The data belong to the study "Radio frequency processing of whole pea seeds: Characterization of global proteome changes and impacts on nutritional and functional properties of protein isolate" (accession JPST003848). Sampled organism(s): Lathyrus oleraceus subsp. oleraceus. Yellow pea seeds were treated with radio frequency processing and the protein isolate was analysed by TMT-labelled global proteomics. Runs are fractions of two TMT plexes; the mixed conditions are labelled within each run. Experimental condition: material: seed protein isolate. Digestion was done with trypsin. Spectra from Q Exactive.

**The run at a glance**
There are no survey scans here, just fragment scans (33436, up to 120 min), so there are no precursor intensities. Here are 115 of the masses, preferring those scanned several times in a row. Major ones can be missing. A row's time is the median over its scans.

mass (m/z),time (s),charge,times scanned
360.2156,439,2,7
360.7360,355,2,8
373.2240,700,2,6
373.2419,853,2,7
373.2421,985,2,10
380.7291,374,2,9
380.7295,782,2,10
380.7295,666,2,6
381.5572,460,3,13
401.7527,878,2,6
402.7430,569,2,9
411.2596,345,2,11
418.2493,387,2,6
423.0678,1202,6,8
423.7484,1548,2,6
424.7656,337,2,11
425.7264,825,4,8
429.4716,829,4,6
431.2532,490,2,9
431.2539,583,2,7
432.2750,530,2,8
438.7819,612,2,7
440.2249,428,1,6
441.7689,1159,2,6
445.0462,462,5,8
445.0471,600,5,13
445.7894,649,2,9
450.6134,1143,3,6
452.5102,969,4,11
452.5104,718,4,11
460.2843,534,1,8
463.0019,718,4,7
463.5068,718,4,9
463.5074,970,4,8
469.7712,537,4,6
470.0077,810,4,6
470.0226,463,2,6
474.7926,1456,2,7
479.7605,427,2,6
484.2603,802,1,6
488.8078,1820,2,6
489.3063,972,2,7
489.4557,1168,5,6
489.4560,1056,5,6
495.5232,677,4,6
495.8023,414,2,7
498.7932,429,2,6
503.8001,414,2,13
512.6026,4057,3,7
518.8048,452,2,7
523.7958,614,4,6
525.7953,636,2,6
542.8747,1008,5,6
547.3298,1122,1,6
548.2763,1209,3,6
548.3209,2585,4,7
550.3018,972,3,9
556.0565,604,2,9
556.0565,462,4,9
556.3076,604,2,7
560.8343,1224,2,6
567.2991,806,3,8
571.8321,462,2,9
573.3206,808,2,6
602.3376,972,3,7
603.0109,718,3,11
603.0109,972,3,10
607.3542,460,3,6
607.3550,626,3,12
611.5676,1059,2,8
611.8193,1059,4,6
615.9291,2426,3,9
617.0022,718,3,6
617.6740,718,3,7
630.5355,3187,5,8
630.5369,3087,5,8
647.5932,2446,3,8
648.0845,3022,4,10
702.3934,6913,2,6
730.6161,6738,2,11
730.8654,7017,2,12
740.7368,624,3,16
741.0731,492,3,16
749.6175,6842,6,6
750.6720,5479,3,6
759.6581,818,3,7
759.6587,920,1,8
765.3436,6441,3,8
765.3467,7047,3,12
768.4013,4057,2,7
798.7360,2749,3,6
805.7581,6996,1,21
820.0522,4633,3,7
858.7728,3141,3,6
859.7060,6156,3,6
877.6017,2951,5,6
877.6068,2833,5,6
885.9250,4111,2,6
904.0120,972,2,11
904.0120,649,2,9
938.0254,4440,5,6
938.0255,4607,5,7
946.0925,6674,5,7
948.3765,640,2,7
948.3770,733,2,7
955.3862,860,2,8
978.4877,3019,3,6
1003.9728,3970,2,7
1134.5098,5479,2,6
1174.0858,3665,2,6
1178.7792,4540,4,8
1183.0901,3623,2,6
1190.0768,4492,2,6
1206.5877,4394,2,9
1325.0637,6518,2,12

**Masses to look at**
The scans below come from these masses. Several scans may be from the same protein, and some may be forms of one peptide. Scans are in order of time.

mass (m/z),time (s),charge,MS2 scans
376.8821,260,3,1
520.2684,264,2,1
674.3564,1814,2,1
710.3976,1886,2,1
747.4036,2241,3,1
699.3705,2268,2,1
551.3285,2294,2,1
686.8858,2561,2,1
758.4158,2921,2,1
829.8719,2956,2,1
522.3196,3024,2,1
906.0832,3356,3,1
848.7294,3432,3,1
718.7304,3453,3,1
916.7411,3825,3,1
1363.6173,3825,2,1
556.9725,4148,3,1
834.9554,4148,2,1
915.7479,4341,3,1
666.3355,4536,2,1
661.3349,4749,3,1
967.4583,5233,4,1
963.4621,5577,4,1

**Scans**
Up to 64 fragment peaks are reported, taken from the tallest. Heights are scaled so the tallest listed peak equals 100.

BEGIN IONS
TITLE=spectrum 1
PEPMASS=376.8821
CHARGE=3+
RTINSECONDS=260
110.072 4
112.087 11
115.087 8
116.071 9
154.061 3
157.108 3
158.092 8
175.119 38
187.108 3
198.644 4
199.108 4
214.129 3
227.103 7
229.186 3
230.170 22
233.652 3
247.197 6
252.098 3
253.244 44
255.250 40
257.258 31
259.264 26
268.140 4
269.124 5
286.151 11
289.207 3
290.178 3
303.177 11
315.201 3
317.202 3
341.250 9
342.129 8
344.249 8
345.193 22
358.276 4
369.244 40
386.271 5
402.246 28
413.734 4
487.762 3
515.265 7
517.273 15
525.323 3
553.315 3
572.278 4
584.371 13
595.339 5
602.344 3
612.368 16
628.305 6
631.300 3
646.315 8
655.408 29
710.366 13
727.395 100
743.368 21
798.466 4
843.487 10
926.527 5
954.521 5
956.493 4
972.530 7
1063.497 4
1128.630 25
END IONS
Suggested sequence: (tmt)-RPEDVQR
Est. probability: 0.99
Alternatives: none
Source protein: Mitochondrial fission 1 protein (KIW84_020528, A0A9D5B7G4)
Annotation: immonium R-17 (112.087); y1-18 (157.108); y1-17 (158.092); y1 (175.119); int(PE-28) (199.108); int(PE) (227.103); whole tag (230.170); b2-17^2 (233.652); y2-17 (286.151); y2 (303.177); int(PED) (342.129); a1 (358.276); b1 (386.271); y3 (402.246); b5^2 (413.734); y4 (517.273); a3 (584.371); b3-17 (595.339); b3 (612.368); y5-18 (628.305); y5 (646.315); b4-17 (710.366); b4 (727.395); y6 (743.368); a6 (926.527); b6 (954.521); precursor (1128.630)

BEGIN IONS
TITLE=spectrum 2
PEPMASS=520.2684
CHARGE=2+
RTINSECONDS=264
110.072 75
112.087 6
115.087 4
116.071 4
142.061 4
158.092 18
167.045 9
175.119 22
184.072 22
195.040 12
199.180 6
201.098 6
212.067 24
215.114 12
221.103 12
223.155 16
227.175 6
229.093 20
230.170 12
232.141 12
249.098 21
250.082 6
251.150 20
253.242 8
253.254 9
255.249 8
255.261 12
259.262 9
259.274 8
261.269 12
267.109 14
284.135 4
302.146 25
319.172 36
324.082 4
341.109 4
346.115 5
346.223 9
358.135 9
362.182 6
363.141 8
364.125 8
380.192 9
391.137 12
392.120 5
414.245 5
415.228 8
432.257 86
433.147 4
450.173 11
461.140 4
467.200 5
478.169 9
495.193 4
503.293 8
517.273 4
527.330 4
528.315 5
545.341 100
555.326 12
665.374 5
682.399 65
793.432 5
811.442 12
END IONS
Suggested sequence: NNEHLLSGR
Est. probability: 0.99
Alternatives: none
Source protein: Defensin-2 (P81930)
Annotation: immonium H (110.072); immonium R-17 (112.087); y1-17 (158.092); y1 (175.119); int(LL-28) (199.180); a2 (201.098); b2-17 (212.067); y2-17 (215.114); int(HL-28) (223.155); int(LL) (227.175); b2 (229.093); y2 (232.141); int(EH-18) (249.098); int(HL) (251.150); int(EH) (267.109); y3-17 (302.146); y3 (319.172); b3-17 (341.109); b3 (358.135); int(EHL-18) (362.182); int(EHL) (380.192); y4-18 (414.245); y4-17 (415.228); y4 (432.257); a4 (467.200); b4-17 (478.169); b4 (495.193); y5-18 (527.330); y5-17 (528.315); y5 (545.341); y6-17 (665.374); y6 (682.399); y7-18 (793.432); y7 (811.442)

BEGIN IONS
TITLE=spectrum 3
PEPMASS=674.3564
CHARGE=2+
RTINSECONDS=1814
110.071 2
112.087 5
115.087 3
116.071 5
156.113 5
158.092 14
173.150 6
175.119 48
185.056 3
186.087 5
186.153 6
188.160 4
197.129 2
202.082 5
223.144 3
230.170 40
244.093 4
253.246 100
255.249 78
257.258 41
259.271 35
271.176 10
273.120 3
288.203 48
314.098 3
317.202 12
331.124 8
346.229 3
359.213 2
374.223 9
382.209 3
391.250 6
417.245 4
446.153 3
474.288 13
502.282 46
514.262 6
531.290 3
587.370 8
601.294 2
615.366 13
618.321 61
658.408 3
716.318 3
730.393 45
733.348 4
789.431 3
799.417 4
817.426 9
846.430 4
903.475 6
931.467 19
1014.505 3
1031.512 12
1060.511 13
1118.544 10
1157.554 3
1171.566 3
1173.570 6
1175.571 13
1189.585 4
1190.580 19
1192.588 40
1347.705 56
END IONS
Suggested sequence: (tmt)-SGQIDSNELR
Est. probability: 0.99
Alternatives: none
Source protein: EF-hand domain-containing protein (KIW84_063504, A0A9D4W9P4)
Annotation: immonium R-17 (112.087); y1-17 (158.092); y1 (175.119); int(GQ) (186.087); int(SN) (202.082); whole tag (230.170); int(NE) (244.093); y2-17 (271.176); y2 (288.203); b1 (317.202); int(SNE) (331.124); a2 (346.229); b2 (374.223); y3 (417.245); int(DSNE) (446.153); a3 (474.288); b3 (502.282); y4-17 (514.262); y4 (531.290); a4 (587.370); y5-17 (601.294); b4 (615.366); y5 (618.321); y6-17 (716.318); b5 (730.393); y6 (733.348); a6 (789.431); b6-18 (799.417); b6 (817.426); y7 (846.430); a7 (903.475); b7 (931.467); y9 (1031.512); b8 (1060.511); precursor (1347.705)

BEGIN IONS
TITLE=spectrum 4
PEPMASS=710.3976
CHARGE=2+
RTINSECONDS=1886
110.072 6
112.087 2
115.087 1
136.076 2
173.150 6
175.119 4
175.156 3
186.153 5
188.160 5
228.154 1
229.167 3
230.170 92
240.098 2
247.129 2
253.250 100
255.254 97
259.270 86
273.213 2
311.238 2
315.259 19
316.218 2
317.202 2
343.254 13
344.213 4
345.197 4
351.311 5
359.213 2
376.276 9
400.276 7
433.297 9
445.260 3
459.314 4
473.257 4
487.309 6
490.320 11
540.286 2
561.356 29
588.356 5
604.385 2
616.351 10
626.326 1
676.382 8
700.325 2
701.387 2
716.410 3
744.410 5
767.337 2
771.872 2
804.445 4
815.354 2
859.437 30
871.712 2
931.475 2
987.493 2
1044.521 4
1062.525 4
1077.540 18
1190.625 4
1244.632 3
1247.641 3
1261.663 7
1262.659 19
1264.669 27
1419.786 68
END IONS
Suggested sequence: (tmt)-IGSEQDAGGK(tmt)
Est. probability: 0.99
Alternatives: none
Source protein: Co-chaperone protein p23 (KIW84_030986, A0A9D4XR91)
Annotation: whole tag (230.170); a1 (315.259); b1 (343.254); y1 (376.276); b2 (400.276); y2 (433.297); a3 (459.314); b3 (487.309); y3 (490.320); y4 (561.356); a4 (588.356); b4 (616.351); y5 (676.382); precursor-18^2 (701.387); a5 (716.410); b5 (744.410); y6 (804.445); b6 (859.437); b8 (987.493); b9 (1044.521); y9 (1077.540); precursor (1419.786)

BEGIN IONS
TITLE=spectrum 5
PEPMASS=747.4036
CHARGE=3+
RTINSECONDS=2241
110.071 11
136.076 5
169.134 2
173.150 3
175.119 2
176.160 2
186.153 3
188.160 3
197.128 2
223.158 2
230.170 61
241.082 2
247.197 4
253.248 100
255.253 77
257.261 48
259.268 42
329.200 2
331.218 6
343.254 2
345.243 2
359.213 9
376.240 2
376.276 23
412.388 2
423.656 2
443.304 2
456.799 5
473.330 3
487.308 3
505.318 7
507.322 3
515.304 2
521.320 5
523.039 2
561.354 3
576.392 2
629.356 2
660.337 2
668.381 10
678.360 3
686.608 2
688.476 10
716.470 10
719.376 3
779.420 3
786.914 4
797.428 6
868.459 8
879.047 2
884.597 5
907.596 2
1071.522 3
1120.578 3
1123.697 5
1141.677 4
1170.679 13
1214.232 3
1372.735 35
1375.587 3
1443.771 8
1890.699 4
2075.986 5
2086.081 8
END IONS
Suggested sequence: (tmt)-EK(tmt)PVEESDAEYEK(tmt)
Est. probability: 0.99
Alternatives: none
Source protein: Sorting nexin-1 (KIW84_062255, A0A9D4W5B3)
Annotation: immonium Y (136.076); whole tag (230.170); a1 (331.218); b1 (359.213); y1 (376.276); b4^2 (456.799); y2-18 (487.308); y2 (505.318); b5^2 (521.320); b7^2 (629.356); y3 (668.381); b8-17^2 (678.360); a2 (688.476); b2 (716.470); y4-18 (779.420); b10^2 (786.914); y4 (797.428); y5 (868.459); b6 (1170.679); b8 (1372.735); b9 (1443.771)

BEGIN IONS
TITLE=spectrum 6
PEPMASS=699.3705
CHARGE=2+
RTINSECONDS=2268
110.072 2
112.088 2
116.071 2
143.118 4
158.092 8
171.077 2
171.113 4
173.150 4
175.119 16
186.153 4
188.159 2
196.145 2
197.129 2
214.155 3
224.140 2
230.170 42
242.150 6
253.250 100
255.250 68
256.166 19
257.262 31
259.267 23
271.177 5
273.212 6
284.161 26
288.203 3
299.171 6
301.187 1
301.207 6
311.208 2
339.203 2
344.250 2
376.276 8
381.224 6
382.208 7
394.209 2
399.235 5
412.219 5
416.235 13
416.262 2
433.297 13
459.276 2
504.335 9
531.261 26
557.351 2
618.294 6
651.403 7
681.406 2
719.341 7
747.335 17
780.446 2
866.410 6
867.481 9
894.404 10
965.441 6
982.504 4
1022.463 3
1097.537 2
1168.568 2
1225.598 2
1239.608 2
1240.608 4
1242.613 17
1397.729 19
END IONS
Suggested sequence: (tmt)-ADDSEFAGK(tmt)
Est. probability: 0.99
Alternatives: none
Source protein: DNA-binding protein s1fa1 (KIW84_031681, A0A9D5AVJ4)
Annotation: whole tag (230.170); a1 (273.212); b1 (301.207); y1 (376.276); b2 (416.235); y2 (433.297); y3 (504.335); b3 (531.261); b4 (618.294); y4 (651.403); a5 (719.341); b5 (747.335); y5 (780.446); a6 (866.410); y6 (867.481); b6 (894.404); b7 (965.441); y7 (982.504); b8 (1022.463); y8 (1097.537); precursor (1397.729)

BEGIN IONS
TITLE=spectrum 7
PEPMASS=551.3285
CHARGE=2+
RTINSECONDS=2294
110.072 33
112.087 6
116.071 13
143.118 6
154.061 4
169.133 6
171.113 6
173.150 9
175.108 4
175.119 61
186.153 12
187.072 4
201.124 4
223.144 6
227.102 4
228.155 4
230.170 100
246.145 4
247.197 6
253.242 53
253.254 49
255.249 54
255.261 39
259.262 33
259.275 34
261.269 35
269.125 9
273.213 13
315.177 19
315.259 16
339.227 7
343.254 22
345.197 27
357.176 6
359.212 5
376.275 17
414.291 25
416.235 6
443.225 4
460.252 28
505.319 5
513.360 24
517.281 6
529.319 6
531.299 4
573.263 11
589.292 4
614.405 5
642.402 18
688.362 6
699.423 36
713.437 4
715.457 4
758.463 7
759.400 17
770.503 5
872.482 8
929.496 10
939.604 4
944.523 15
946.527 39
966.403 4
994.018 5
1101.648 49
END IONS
Suggested sequence: (tmt)-IAVEGVER
Est. probability: 0.99
Alternatives: none
Source protein: Signal recognition particle 54 kDa protein (KIW84_077017, A0A9D5A064)
Annotation: immonium R-17 (112.087); y1 (175.119); whole tag (230.170); a1 (315.259); b1 (343.254); int(AVEG) (357.176); b2 (414.291); y4-17 (443.225); y4 (460.252); b3 (513.360); y5 (589.292); a4 (614.405); b4 (642.402); y6 (688.362); b5 (699.423); y7 (759.400); precursor (1101.648)

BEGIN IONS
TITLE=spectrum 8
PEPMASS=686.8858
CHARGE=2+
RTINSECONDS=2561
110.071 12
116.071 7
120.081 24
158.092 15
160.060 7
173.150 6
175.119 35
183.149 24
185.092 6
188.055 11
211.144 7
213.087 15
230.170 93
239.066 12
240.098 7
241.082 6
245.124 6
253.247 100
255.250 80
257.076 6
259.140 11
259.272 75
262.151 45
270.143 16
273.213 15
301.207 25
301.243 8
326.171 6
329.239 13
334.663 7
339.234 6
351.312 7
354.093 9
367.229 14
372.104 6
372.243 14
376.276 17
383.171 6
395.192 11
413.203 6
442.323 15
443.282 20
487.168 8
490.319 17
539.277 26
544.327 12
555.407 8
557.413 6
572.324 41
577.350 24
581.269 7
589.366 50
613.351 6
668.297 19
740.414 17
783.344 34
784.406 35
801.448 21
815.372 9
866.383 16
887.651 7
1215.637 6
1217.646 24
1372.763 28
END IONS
Suggested sequence: (tmt)-AAAEPDISITR
Est. probability: 0.99
Alternatives: none
Source protein: methionine--tRNA ligase (KIW84_073848, A0A9D4ZZL0)
Annotation: y1-17 (158.092); y1 (175.119); whole tag (230.170); y2-17 (259.140); a1 (273.213); b1 (301.207); int(PDI) (326.171); b2 (372.243); int(PDIS) (413.203); b3 (443.282); a4 (544.327); b4 (572.324); y5 (589.366); b6 (784.406); y7 (801.448); precursor (1372.763)
Looks chimeric with: (tmt)-HGDEDTNNMFSGFDSR/3 at m/z 686.63, with y2 (262.151); b3 (539.277); y5 (581.269); y6 (668.297); b5 (783.344); y7 (815.372)

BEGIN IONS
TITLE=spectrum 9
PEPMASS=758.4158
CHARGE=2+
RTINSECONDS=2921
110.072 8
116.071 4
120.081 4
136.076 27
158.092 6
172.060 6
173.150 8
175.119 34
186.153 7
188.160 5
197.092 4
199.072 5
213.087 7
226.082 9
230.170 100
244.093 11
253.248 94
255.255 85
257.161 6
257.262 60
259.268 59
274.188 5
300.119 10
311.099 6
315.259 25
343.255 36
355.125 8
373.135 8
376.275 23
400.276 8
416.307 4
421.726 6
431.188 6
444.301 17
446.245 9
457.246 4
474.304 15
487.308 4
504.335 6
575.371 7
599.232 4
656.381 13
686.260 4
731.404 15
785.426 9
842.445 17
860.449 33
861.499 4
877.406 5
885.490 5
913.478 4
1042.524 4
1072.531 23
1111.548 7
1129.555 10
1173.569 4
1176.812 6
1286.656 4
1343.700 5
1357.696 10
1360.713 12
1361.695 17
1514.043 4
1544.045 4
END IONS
Suggested sequence: (tmt)-LTPDEGAESIVR
Est. probability: 0.99
Alternatives: none
Source protein: Short-chain dehydrogenase/reductase (KIW84_045182, A0A9D4XKH2)
Annotation: y1-17 (158.092); y1 (175.119); whole tag (230.170); y2-17 (257.161); y2 (274.188); a1 (315.259); b1 (343.255); int(DEGA) (373.135); a2 (416.307); y8-18^2 (421.726); b2 (444.301); y4 (474.304); int(PDEGAE) (599.232); b4 (656.381); y7 (731.404); b5 (785.426); b6 (842.445); y8 (860.449); a7 (885.490); b7 (913.478); b8 (1042.524); y10 (1072.531); b9-18 (1111.548); b9 (1129.555); y11 (1173.569)

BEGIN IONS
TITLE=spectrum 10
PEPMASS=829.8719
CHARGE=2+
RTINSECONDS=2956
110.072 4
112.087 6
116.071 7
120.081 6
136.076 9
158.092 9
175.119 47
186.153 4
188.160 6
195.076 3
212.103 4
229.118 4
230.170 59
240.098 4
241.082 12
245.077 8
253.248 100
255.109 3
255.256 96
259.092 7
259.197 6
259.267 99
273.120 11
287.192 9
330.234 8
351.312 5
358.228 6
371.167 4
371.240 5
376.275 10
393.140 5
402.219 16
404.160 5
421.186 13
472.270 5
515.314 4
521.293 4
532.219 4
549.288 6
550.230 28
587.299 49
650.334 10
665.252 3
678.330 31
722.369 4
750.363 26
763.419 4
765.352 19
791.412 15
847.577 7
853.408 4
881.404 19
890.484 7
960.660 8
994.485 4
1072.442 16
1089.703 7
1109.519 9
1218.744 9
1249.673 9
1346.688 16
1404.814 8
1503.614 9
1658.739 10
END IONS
Suggested sequence: (tmt)-GANDYMLDEMDR
Est. probability: 0.99
Alternatives: none
Source protein: T-complex protein 1 subunit alpha (KIW84_071694, A0A9D4VIY4)
Annotation: immonium R-17 (112.087); immonium Y (136.076); y1-17 (158.092); y1 (175.119); whole tag (230.170); a1 (259.197); y2-17 (273.120); b1 (287.192); a2 (330.234); b2 (358.228); int(NDY) (393.140); y3-17 (404.160); y3 (421.186); b3 (472.270); y4-18 (532.219); y4 (550.230); b4 (587.299); y5 (665.252); a5 (722.369); b5 (750.363); a6 (853.408); b6 (881.404); b7 (994.485); y8 (1072.442); b8 (1109.519); precursor (1658.739)

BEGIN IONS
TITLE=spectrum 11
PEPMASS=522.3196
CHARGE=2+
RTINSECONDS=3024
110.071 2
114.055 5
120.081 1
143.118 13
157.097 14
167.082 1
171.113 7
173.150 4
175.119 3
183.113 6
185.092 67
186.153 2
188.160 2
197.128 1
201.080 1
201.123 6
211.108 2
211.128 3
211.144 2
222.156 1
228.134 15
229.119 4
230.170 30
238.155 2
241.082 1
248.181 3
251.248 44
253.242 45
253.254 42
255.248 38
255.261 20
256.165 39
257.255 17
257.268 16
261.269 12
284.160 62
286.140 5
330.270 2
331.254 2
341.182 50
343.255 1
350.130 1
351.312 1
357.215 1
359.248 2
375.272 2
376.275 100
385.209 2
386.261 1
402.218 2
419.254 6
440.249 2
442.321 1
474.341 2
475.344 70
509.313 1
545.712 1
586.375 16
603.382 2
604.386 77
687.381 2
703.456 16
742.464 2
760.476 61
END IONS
Suggested sequence: (ac)-AAVGVEVK(tmt)
Est. probability: 0.99
Alternatives: none
Source protein: 26S proteasome regulatory subunit 8 A (KIW84_072483, A0A9D4ZXA7)
Annotation: b1 (114.055); int(AV-28) (143.118); a2 (157.097); b2-18 (167.082); int(AV) (171.113); b2 (185.092); int(VE-28) (201.123); int(VE-18) (211.108); int(AVG) (228.134); int(VE) (229.119); whole tag (230.170); a3 (256.165); b3 (284.160); int(GVE) (286.140); b4 (341.182); y1-17 (359.248); y1 (376.275); int(VGVE) (385.209); b5 (440.249); y2 (475.344); y3-18 (586.375); y3 (604.386); y4 (703.456); y5-18 (742.464); y5 (760.476)

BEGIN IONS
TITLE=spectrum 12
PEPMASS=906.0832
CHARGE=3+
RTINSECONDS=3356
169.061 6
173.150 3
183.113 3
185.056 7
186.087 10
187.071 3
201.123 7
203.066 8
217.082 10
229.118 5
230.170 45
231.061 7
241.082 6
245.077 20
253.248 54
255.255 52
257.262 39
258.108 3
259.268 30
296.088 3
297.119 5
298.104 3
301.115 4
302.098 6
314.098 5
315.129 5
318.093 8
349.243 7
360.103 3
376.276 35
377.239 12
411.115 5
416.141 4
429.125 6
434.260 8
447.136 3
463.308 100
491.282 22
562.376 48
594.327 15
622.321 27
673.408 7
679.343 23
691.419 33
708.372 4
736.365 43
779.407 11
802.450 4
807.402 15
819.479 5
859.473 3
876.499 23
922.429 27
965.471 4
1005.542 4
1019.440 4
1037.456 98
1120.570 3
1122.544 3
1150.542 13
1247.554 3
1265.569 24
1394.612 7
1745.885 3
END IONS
Suggested sequence: (tmt)-FGGMGGADDIDESDDEGQEVSK(tmt)
Est. probability: 0.99
Alternatives: none
Source protein: Co-chaperone protein p23 (KIW84_030986, A0A9D4XR91)
Annotation: int(SD-18) (185.056); int(GQ) (186.087); int(AD) (187.071); int(DI-28) (201.123); int(SD) (203.066); int(ES) (217.082); int(DI) (229.118); whole tag (230.170); int(DD) (231.061); int(DE) (245.077); int(QE) (258.108); int(EGQ-18) (297.119); int(GGAD) (301.115); int(ADD) (302.098); int(EGQ) (315.129); int(SDD) (318.093); a1 (349.243); int(DDE) (360.103); y1 (376.276); b1 (377.239); b2 (434.260); int(DESD) (447.136); y2 (463.308); b3 (491.282); y3 (562.376); a4 (594.327); b4 (622.321); y4-18 (673.408); b5 (679.343); y4 (691.419); a6 (708.372); b6 (736.365); a7 (779.407); y5-17 (802.450); b7 (807.402); y5 (819.479); y6-17 (859.473); y6 (876.499); b8 (922.429); y7 (1005.542); b9 (1037.456); y8 (1120.570); a10 (1122.544); b10 (1150.542); b11-18 (1247.554); b11 (1265.569); b12 (1394.612)

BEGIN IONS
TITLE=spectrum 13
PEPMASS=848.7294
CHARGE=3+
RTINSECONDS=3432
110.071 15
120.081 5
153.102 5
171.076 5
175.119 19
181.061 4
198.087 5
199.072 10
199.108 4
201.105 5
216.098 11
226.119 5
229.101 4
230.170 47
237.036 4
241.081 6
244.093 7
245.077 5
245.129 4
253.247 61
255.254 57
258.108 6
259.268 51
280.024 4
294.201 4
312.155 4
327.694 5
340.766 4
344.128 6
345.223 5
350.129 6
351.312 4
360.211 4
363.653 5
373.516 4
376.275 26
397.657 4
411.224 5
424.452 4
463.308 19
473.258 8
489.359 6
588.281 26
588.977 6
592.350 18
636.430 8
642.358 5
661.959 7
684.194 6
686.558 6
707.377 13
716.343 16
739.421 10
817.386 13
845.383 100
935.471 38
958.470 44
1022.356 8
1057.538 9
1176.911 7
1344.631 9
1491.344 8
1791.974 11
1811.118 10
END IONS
Suggested sequence: [+229.1629]-QDDQELVSQSC[+45.9877]TPMDESK[+229.1629]
Est. probability: 0.90
Alternatives: none
Source protein: Regulatory particle non-ATPase (KIW84_070623, A0A9D4ZTU3)
Annotation: whole tag (230.170); int(PMD) (344.128); y1 (376.275); y2 (463.308); b2 (473.258); b3 (588.281); y3 (592.350); y4 (707.377); b4 (716.343); a5 (817.386); b5 (845.383); y6 (935.471); b6 (958.470); b7 (1057.538)

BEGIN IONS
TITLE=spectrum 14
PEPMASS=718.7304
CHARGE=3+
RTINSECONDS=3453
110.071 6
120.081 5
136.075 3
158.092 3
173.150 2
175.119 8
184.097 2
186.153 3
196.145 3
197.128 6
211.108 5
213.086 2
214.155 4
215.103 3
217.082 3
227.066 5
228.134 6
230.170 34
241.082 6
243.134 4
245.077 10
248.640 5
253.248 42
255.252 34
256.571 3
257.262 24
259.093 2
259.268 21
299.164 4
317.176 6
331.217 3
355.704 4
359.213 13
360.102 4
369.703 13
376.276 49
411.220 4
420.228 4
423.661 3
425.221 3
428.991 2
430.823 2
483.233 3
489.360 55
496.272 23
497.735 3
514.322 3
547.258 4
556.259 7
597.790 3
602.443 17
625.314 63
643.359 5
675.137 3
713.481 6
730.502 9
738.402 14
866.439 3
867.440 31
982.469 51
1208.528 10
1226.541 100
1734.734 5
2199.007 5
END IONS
Suggested sequence: (tmt)-EHELEDEDVVQIIK(tmt)
Est. probability: 0.99
Alternatives: none
Source protein: Developmentally regulated GTP binding protein 1 (DRG1, A8WE95)
Annotation: immonium H (110.071); int(DV) (215.103); int(ED-28) (217.082); int(ED-18) (227.066); int(VQ) (228.134); whole tag (230.170); int(EL) (243.134); int(ED) (245.077); b2^2 (248.640); a1 (331.217); b1 (359.213); int(DED) (360.102); b4^2 (369.703); y1 (376.276); b5-18^2 (425.221); y2 (489.360); b2 (496.272); b7-18^2 (547.258); b7^2 (556.259); y3 (602.443); b3 (625.314); y4-17 (713.481); y4 (730.502); b4 (738.402); b5 (867.440); b6 (982.469); b8-18 (1208.528); b8 (1226.541)

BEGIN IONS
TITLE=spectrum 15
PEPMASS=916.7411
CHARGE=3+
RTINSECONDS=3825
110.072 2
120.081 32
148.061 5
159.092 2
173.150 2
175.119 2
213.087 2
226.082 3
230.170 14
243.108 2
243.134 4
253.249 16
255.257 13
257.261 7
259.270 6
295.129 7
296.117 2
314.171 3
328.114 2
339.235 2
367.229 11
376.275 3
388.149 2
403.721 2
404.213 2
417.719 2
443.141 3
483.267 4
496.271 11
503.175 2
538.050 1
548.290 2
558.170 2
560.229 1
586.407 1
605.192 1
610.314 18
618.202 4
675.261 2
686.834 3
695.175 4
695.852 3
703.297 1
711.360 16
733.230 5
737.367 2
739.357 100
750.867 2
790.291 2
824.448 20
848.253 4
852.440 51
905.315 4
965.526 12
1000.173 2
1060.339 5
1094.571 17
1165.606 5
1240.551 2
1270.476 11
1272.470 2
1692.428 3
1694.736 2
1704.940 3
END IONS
Suggested sequence: (tmt)-HENEILEAANQPLPDDDDDAFE, carrying a sodium ion in place of a proton (+21.982 Da) at an undetermined site
Est. probability: 0.45
Alternatives: (tmt)-HENEIIEAANQPLPDDDDDAFE + a sodium ion in place of a proton (+21.982 Da) (site open) - 0.45
These differ only by I and L, which have the same mass.
Source protein: GTP-binding nuclear protein (KIW84_050992, A0A9D4WLG9)
Annotation for the first candidate: immonium H (110.072); immonium F (120.081); y1 (148.061); int(PD) (213.087); whole tag (230.170); int(NQ) (243.108); int(EI) (243.134); y2 (295.129); int(LEA) (314.171); int(PDD) (328.114); a1 (339.235); b1 (367.229); b5-18^2 (417.719); int(PDDD) (443.141); b6^2 (483.267); b2 (496.271); y4 (503.175); int(PDDDD) (558.170); b3 (610.314); y5 (618.202); int(PDDDDD(na)) (695.175); a4 (711.360); y6 (733.230); b4 (739.357); a5 (824.448); y7 (848.253); b5 (852.440); b6 (965.526); y9 (1060.339); b7 (1094.571); b8 (1165.606); y11 (1270.476)

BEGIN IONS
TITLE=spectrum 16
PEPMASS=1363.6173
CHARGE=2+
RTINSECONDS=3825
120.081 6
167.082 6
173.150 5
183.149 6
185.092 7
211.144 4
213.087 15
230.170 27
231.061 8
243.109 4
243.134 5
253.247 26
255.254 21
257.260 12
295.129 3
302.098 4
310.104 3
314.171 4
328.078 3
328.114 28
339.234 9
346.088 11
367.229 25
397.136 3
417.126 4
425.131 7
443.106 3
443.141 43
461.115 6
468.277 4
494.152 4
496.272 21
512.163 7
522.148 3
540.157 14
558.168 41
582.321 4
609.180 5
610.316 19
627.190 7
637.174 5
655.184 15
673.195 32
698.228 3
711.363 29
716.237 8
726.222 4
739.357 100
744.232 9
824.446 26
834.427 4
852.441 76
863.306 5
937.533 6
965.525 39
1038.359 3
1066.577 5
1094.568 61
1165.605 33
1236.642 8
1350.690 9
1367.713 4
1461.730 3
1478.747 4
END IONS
Suggested sequence: (tmt)-HENEILEAANQPLPDDDDDAFE
Est. probability: 0.50
Alternatives: (tmt)-HENEIIEAANQPLPDDDDDAFE - 0.50
These differ only by I and L, which have the same mass.
Source protein: GTP-binding nuclear protein (KIW84_050992, A0A9D4WLG9)
Annotation for the first candidate: immonium F (120.081); int(PL-28) (183.149); int(PD-28) (185.092); int(PL) (211.144); int(PD) (213.087); whole tag (230.170); int(DD) (231.061); int(NQ) (243.109); int(EI) (243.134); y2 (295.129); int(DDA) (302.098); int(LEA) (314.171); int(PDD) (328.114); a1 (339.234); int(DDD) (346.088); b1 (367.229); int(DDDA) (417.126); int(PDDD) (443.141); int(DDDD) (461.115); a2 (468.277); b2 (496.272); int(PDDDD) (558.168); a3 (582.321); b3 (610.316); int(PDDDDD) (673.195); a4 (711.363); b4 (739.357); a5 (824.446); b5-18 (834.427); b5 (852.441); a6 (937.533); b6 (965.525); y9 (1038.359); a7 (1066.577); b7 (1094.568); b8 (1165.605); b9 (1236.642); b10 (1350.690); b11-17 (1461.730); b11 (1478.747)

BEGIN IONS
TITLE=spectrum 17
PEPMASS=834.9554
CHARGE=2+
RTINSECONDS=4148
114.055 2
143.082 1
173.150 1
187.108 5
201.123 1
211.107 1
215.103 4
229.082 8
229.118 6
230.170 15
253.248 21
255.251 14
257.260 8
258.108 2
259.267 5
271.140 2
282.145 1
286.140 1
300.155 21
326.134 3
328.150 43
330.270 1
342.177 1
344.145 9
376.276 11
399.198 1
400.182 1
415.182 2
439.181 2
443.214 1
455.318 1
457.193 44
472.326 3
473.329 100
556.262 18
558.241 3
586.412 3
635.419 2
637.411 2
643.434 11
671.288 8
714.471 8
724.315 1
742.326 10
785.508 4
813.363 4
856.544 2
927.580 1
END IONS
Suggested sequence: (ac)-ADVEVDAAAAAGIPK(tmt)
Est. probability: 0.99
Alternatives: none
Source protein: 40S ribosomal protein S15a (KIW84_070294, A0A9D4VFY4)
Annotation: b1 (114.055); int(AA) (143.082); int(DV-28) (187.108); int(VE-28) (201.123); int(VE-18) (211.107); int(DV) (215.103); b2 (229.082); int(VE) (229.118); whole tag (230.170); int(DAA) (258.108); int(AAAG) (271.140); int(VDA) (286.140); a3 (300.155); int(DVE-18) (326.134); b3 (328.150); int(DVE) (344.145); y1 (376.276); int(EVDA) (415.182); b4-18 (439.181); int(DVEV) (443.214); y2-18 (455.318); b4 (457.193); y2 (473.329); b5 (556.262); y3 (586.412); y4 (643.434); b6 (671.288); y5 (714.471); b7-18 (724.315); b7 (742.326); y6 (785.508); b8 (813.363); y7 (856.544); y8 (927.580)

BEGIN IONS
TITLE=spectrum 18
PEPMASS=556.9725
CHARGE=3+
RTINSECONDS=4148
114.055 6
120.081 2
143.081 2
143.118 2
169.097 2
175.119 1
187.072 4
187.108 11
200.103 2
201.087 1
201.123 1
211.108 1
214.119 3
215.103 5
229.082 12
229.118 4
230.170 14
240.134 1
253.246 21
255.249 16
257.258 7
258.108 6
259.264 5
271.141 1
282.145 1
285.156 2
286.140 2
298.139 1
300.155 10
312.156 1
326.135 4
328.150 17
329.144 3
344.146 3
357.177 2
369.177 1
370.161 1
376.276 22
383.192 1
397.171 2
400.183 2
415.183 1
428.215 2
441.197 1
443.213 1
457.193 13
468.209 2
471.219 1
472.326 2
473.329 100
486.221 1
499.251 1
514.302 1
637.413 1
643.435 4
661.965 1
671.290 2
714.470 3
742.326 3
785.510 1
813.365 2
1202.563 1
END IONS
Same neutral mass as scan 17, in a different charge state and at about the same time. Recurring here: scan 17's b6, b7, b8, y1, y2, y4, y5 and y6.
Suggested sequence: (ac)-ADVEVDAAAAAGIPK(tmt)
Est. probability: 0.99
Alternatives: none
Source protein: 40S ribosomal protein S15a (KIW84_070294, A0A9D4VFY4)
Annotation: b1 (114.055); int(AA) (143.081); int(DA) (187.072); int(DV-28) (187.108); int(AAG) (200.103); a2 (201.087); int(VE-28) (201.123); int(VE-18) (211.108); int(AAA) (214.119); int(DV) (215.103); b2 (229.082); int(VE) (229.118); whole tag (230.170); int(DAA) (258.108); int(AAAG) (271.141); int(AAAA) (285.156); int(VDA) (286.140); a3 (300.155); int(DVE-18) (326.135); b3 (328.150); int(DAAA) (329.144); int(DVE) (344.146); int(VDAA) (357.177); y1 (376.276); int(EVDA) (415.183); int(DVEV) (443.213); b4 (457.193); y2 (473.329); y4 (643.435); b6 (671.290); y5 (714.470); b7 (742.326); y6 (785.510); b8 (813.365)

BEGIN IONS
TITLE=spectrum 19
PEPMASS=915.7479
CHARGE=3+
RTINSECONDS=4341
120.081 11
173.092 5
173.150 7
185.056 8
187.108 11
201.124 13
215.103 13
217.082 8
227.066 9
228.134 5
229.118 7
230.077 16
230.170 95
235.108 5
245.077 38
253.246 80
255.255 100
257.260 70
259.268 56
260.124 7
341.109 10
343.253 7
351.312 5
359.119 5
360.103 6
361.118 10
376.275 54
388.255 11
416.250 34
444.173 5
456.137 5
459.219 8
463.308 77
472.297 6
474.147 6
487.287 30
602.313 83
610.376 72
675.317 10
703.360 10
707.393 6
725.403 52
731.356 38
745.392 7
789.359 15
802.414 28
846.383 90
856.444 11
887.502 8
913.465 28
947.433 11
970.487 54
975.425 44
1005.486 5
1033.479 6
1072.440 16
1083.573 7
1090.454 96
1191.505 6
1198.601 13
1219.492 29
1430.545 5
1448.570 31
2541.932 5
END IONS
Suggested sequence: (tmt)-WADEDEDEGGDVDLGGMDFSK(tmt)
Est. probability: 0.99
Alternatives: none
Source protein: Co-chaperone protein p23 (KIW84_030986, A0A9D4XR91)
Annotation: immonium F (120.081); int(DV-28) (187.108); int(DL-28) (201.124); int(DV) (215.103); int(DE-28) (217.082); int(DE-18) (227.066); int(LGG) (228.134); int(DL) (229.118); int(GGD) (230.077); whole tag (230.170); int(FS) (235.108); int(DE) (245.077); int(DEGG) (359.119); int(DED) (360.103); int(GGMD) (361.118); y1 (376.275); a1 (388.255); b1 (416.250); y2 (463.308); b2 (487.287); b3 (602.313); y3 (610.376); a4 (703.360); y4-18 (707.393); y4 (725.403); b4 (731.356); b5 (846.383); y5 (856.444); y6 (913.465); a6 (947.433); y7 (970.487); b6 (975.425); b7-18 (1072.440); y8 (1083.573); b7 (1090.454); a8 (1191.505); y9 (1198.601); b8 (1219.492); b11-18 (1430.545); b11 (1448.570)

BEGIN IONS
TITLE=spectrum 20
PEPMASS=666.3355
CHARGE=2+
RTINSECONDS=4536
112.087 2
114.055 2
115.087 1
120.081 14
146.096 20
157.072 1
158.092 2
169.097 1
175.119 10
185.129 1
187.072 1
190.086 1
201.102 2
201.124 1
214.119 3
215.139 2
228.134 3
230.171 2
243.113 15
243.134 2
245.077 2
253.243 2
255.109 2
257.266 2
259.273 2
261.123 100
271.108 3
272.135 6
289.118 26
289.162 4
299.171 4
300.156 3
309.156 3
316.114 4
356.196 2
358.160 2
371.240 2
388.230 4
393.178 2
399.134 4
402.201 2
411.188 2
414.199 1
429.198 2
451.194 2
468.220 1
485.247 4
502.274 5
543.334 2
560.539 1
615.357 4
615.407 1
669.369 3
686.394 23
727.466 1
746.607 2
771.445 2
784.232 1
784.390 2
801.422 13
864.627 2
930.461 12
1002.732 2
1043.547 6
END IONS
Suggested sequence: no confident match

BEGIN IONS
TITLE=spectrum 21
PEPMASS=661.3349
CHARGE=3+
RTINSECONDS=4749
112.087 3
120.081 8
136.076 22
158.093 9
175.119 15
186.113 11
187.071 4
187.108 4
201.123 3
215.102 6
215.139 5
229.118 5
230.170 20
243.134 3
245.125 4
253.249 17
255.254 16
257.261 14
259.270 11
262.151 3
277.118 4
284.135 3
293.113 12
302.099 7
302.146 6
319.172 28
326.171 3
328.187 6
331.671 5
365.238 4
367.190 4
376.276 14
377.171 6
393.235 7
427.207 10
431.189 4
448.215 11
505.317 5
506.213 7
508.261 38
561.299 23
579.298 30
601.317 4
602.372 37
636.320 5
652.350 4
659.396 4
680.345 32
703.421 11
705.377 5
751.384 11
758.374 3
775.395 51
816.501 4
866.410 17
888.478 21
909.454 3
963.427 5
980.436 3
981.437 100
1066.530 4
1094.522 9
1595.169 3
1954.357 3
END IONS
Suggested sequence: (tmt)-YDATADDLIDVIEGSR
Est. probability: 0.99
Alternatives: none
Source protein: Developmentally regulated GTP binding protein 1 (DRG1, A8WE95)
Annotation: immonium R-17 (112.087); immonium Y (136.076); y1-17 (158.093); y1 (175.119); int(DA) (187.071); int(DV-28) (187.108); int(DL-28) (201.123); int(DV) (215.102); int(IE-28) (215.139); int(DL) (229.118); whole tag (230.170); int(IE) (243.134); y2-17 (245.125); y2 (262.151); int(ADD) (302.099); y3-17 (302.146); y3 (319.172); int(IDV) (328.187); a1 (365.238); b1 (393.235); y4-17 (431.189); y4 (448.215); b2 (508.261); y5 (561.299); b3 (579.298); a4 (652.350); b4 (680.345); b5 (751.384); y7-17 (758.374); y7 (775.395); b6 (866.410); y8 (888.478); b7-18 (963.427); b7 (981.437); a8 (1066.530); b8 (1094.522)

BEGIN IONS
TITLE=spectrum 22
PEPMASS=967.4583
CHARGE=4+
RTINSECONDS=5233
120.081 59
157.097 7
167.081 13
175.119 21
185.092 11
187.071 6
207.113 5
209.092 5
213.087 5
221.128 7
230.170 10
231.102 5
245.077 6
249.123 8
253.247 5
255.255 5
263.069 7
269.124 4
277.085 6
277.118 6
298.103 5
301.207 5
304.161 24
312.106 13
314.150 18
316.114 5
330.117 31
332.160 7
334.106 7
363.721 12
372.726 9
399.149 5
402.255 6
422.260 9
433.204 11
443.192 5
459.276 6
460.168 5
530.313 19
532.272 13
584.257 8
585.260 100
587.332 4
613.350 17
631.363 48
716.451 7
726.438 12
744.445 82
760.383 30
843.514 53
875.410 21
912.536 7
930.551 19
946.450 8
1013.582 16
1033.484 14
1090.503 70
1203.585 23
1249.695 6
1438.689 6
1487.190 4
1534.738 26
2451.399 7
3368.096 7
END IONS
Suggested sequence: (tmt)-ATGATLVSTFSDMEGEETFEPSFLGSADEVVEER
Est. probability: 0.50
Alternatives: (tmt)-ATGATLVSTFADM(ox)EGEETFEPSFLGSADEVVEER - 0.35
Another sequence also explains some of the peaks.
Annotation for the first candidate: immonium F (120.081); int(PS-28) (157.097); int(PS-18) (167.081); y1 (175.119); int(PS) (185.092); int(EG) (187.071); int(TF-28) (221.128); whole tag (230.170); int(DE) (245.077); int(TF) (249.123); int(FE) (277.118); int(EGE-18) (298.103); b1 (301.207); y2 (304.161); int(PSF-18) (314.150); int(EGE) (316.114); int(PSF) (332.160); int(SDM) (334.106); b2 (402.255); y3 (433.204); b3 (459.276); b4 (530.313); y4 (532.272); b5-18 (613.350); b5 (631.363); a6 (716.451); b6-18 (726.438); b6 (744.445); y6 (760.383); b7 (843.514); y7 (875.410); b8-18 (912.536); b8 (930.551); y8 (946.450); b9-18 (1013.582); y9 (1033.484); y10 (1090.503); y11 (1203.585); y14 (1534.738)

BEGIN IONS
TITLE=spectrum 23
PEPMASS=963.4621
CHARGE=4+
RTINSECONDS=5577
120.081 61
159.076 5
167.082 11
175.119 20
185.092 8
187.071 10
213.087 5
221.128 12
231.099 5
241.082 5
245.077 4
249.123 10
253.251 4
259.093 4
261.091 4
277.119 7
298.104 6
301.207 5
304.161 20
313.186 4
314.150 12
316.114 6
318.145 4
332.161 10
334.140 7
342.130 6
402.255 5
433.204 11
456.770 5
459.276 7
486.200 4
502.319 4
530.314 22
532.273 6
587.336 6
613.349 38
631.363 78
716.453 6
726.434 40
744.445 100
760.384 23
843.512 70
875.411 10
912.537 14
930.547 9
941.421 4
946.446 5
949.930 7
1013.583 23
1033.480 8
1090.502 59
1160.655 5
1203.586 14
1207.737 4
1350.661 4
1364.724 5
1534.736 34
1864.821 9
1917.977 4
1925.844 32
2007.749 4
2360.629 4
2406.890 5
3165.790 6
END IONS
Suggested sequence: (tmt)-ATGATLVSTFADMEGEETFEPSFLGSADEVVEER
Est. probability: 0.99
Alternatives: none
Source protein: a variant or close relative of T-complex protein 1 subunit alpha (KIW84_071694, A0A9D4VIY4)
Annotation: immonium F (120.081); int(TG) (159.076); int(PS-18) (167.082); y1 (175.119); int(PS) (185.092); int(AD) (187.071); int(ET-18) (213.087); int(TF-28) (221.128); int(ET) (231.099); int(EE-18) (241.082); int(DE) (245.077); int(TF) (249.123); int(EE) (259.093); int(ME) (261.091); int(FE) (277.119); int(EGE-18) (298.104); b1 (301.207); y2 (304.161); int(PSF-18) (314.150); int(EGE) (316.114); int(PSF) (332.161); int(FAD) (334.140); b2 (402.255); y3 (433.204); b3 (459.276); a4 (502.319); b4 (530.314); y4 (532.273); b5-18 (613.349); b5 (631.363); a6 (716.453); b6-18 (726.434); b6 (744.445); y6 (760.384); b7 (843.512); y7 (875.411); b8-18 (912.537); b8 (930.547); y8 (946.446); b9-18 (1013.583); y9 (1033.480); y10 (1090.502); b10-18 (1160.655); y11 (1203.586); y12 (1350.661); b12 (1364.724); y14 (1534.736)

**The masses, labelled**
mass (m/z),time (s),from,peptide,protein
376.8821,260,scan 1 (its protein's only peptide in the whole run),(tmt)-RPEDVQR,Mitochondrial fission 1 protein (A0A9D5B7G4) (rests on one peptide)
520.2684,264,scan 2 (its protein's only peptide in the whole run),NNEHLLSGR,Defensin-2 (P81930) (rests on one peptide)
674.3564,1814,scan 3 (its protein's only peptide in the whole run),(tmt)-SGQIDSNELR,EF-hand domain-containing protein (A0A9D4W9P4) (rests on one peptide)
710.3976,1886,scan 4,(tmt)-IGSEQDAGGK(tmt),Co-chaperone protein p23 (A0A9D4XR91)
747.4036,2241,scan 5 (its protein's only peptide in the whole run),(tmt)-EK(tmt)PVEESDAEYEK(tmt),Sorting nexin-1 (A0A9D4W5B3) (rests on one peptide)
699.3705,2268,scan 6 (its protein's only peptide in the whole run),(tmt)-ADDSEFAGK(tmt),DNA-binding protein s1fa1 (A0A9D5AVJ4) (rests on one peptide)
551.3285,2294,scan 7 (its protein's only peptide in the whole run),(tmt)-IAVEGVER,Signal recognition particle 54 kDa protein (A0A9D5A064) (rests on one peptide)
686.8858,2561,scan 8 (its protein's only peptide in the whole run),(tmt)-AAAEPDISITR,methionine--tRNA ligase (A0A9D4ZZL0) (rests on one peptide)
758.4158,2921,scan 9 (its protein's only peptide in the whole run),(tmt)-LTPDEGAESIVR,Short-chain dehydrogenase/reductase (A0A9D4XKH2) (rests on one peptide)
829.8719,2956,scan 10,(tmt)-GANDYMLDEMDR,T-complex protein 1 subunit alpha (A0A9D4VIY4)
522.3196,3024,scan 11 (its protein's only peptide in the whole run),(ac)-AAVGVEVK(tmt),26S proteasome regulatory subunit 8 A (A0A9D4ZXA7) (rests on one peptide)
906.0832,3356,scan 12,(tmt)-FGGMGGADDIDESDDEGQEVSK(tmt),Co-chaperone protein p23 (A0A9D4XR91)
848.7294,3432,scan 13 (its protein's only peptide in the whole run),[+229.1629]-QDDQELVSQSC[+45.9877]TPMDESK[+229.1629],Regulatory particle non-ATPase (A0A9D4ZTU3) (rests on one peptide)
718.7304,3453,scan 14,(tmt)-EHELEDEDVVQIIK(tmt),DRG1
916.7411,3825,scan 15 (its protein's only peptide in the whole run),(tmt)-HENEILEAANQPLPDDDDDAFE + a sodium ion in place of a proton (+21.982 Da) (site open) (I or L uncertain),GTP-binding nuclear protein (A0A9D4WLG9) (rests on one peptide)
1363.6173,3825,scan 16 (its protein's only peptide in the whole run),(tmt)-HENEILEAANQPLPDDDDDAFE (I or L uncertain),GTP-binding nuclear protein (A0A9D4WLG9) (rests on one peptide)
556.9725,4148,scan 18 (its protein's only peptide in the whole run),(ac)-ADVEVDAAAAAGIPK(tmt),40S ribosomal protein S15a (A0A9D4VFY4) (rests on one peptide)
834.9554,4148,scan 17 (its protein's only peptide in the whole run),(ac)-ADVEVDAAAAAGIPK(tmt),40S ribosomal protein S15a (A0A9D4VFY4) (rests on one peptide)
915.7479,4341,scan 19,(tmt)-WADEDEDEGGDVDLGGMDFSK(tmt),Co-chaperone protein p23 (A0A9D4XR91)
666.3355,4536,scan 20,unknown,-
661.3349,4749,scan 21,(tmt)-YDATADDLIDVIEGSR,DRG1
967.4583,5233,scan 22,(tmt)-ATGATLVSTFSDMEGEETFEPSFLGSADEVVEER (uncertain),-
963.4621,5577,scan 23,(tmt)-ATGATLVSTFADMEGEETFEPSFLGSADEVVEER,a variant or close relative of T-complex protein 1 subunit alpha (A0A9D4VIY4)

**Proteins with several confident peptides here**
- Scans 4, 12 and 19: 3 peptides of Co-chaperone protein p23 (KIW84_030986, A0A9D4XR91). These scans cover residues 118-138, 197-218 and 227-236 of its 252 residues.
- Scans 10 and 23: 2 peptides of T-complex protein 1 subunit alpha (KIW84_071694, A0A9D4VIY4) or of its close relatives.
- Scans 14 and 21: 2 peptides of Developmentally regulated GTP binding protein 1 (DRG1, A8WE95). These scans cover residues 223-238 and 353-366 of its 368 residues.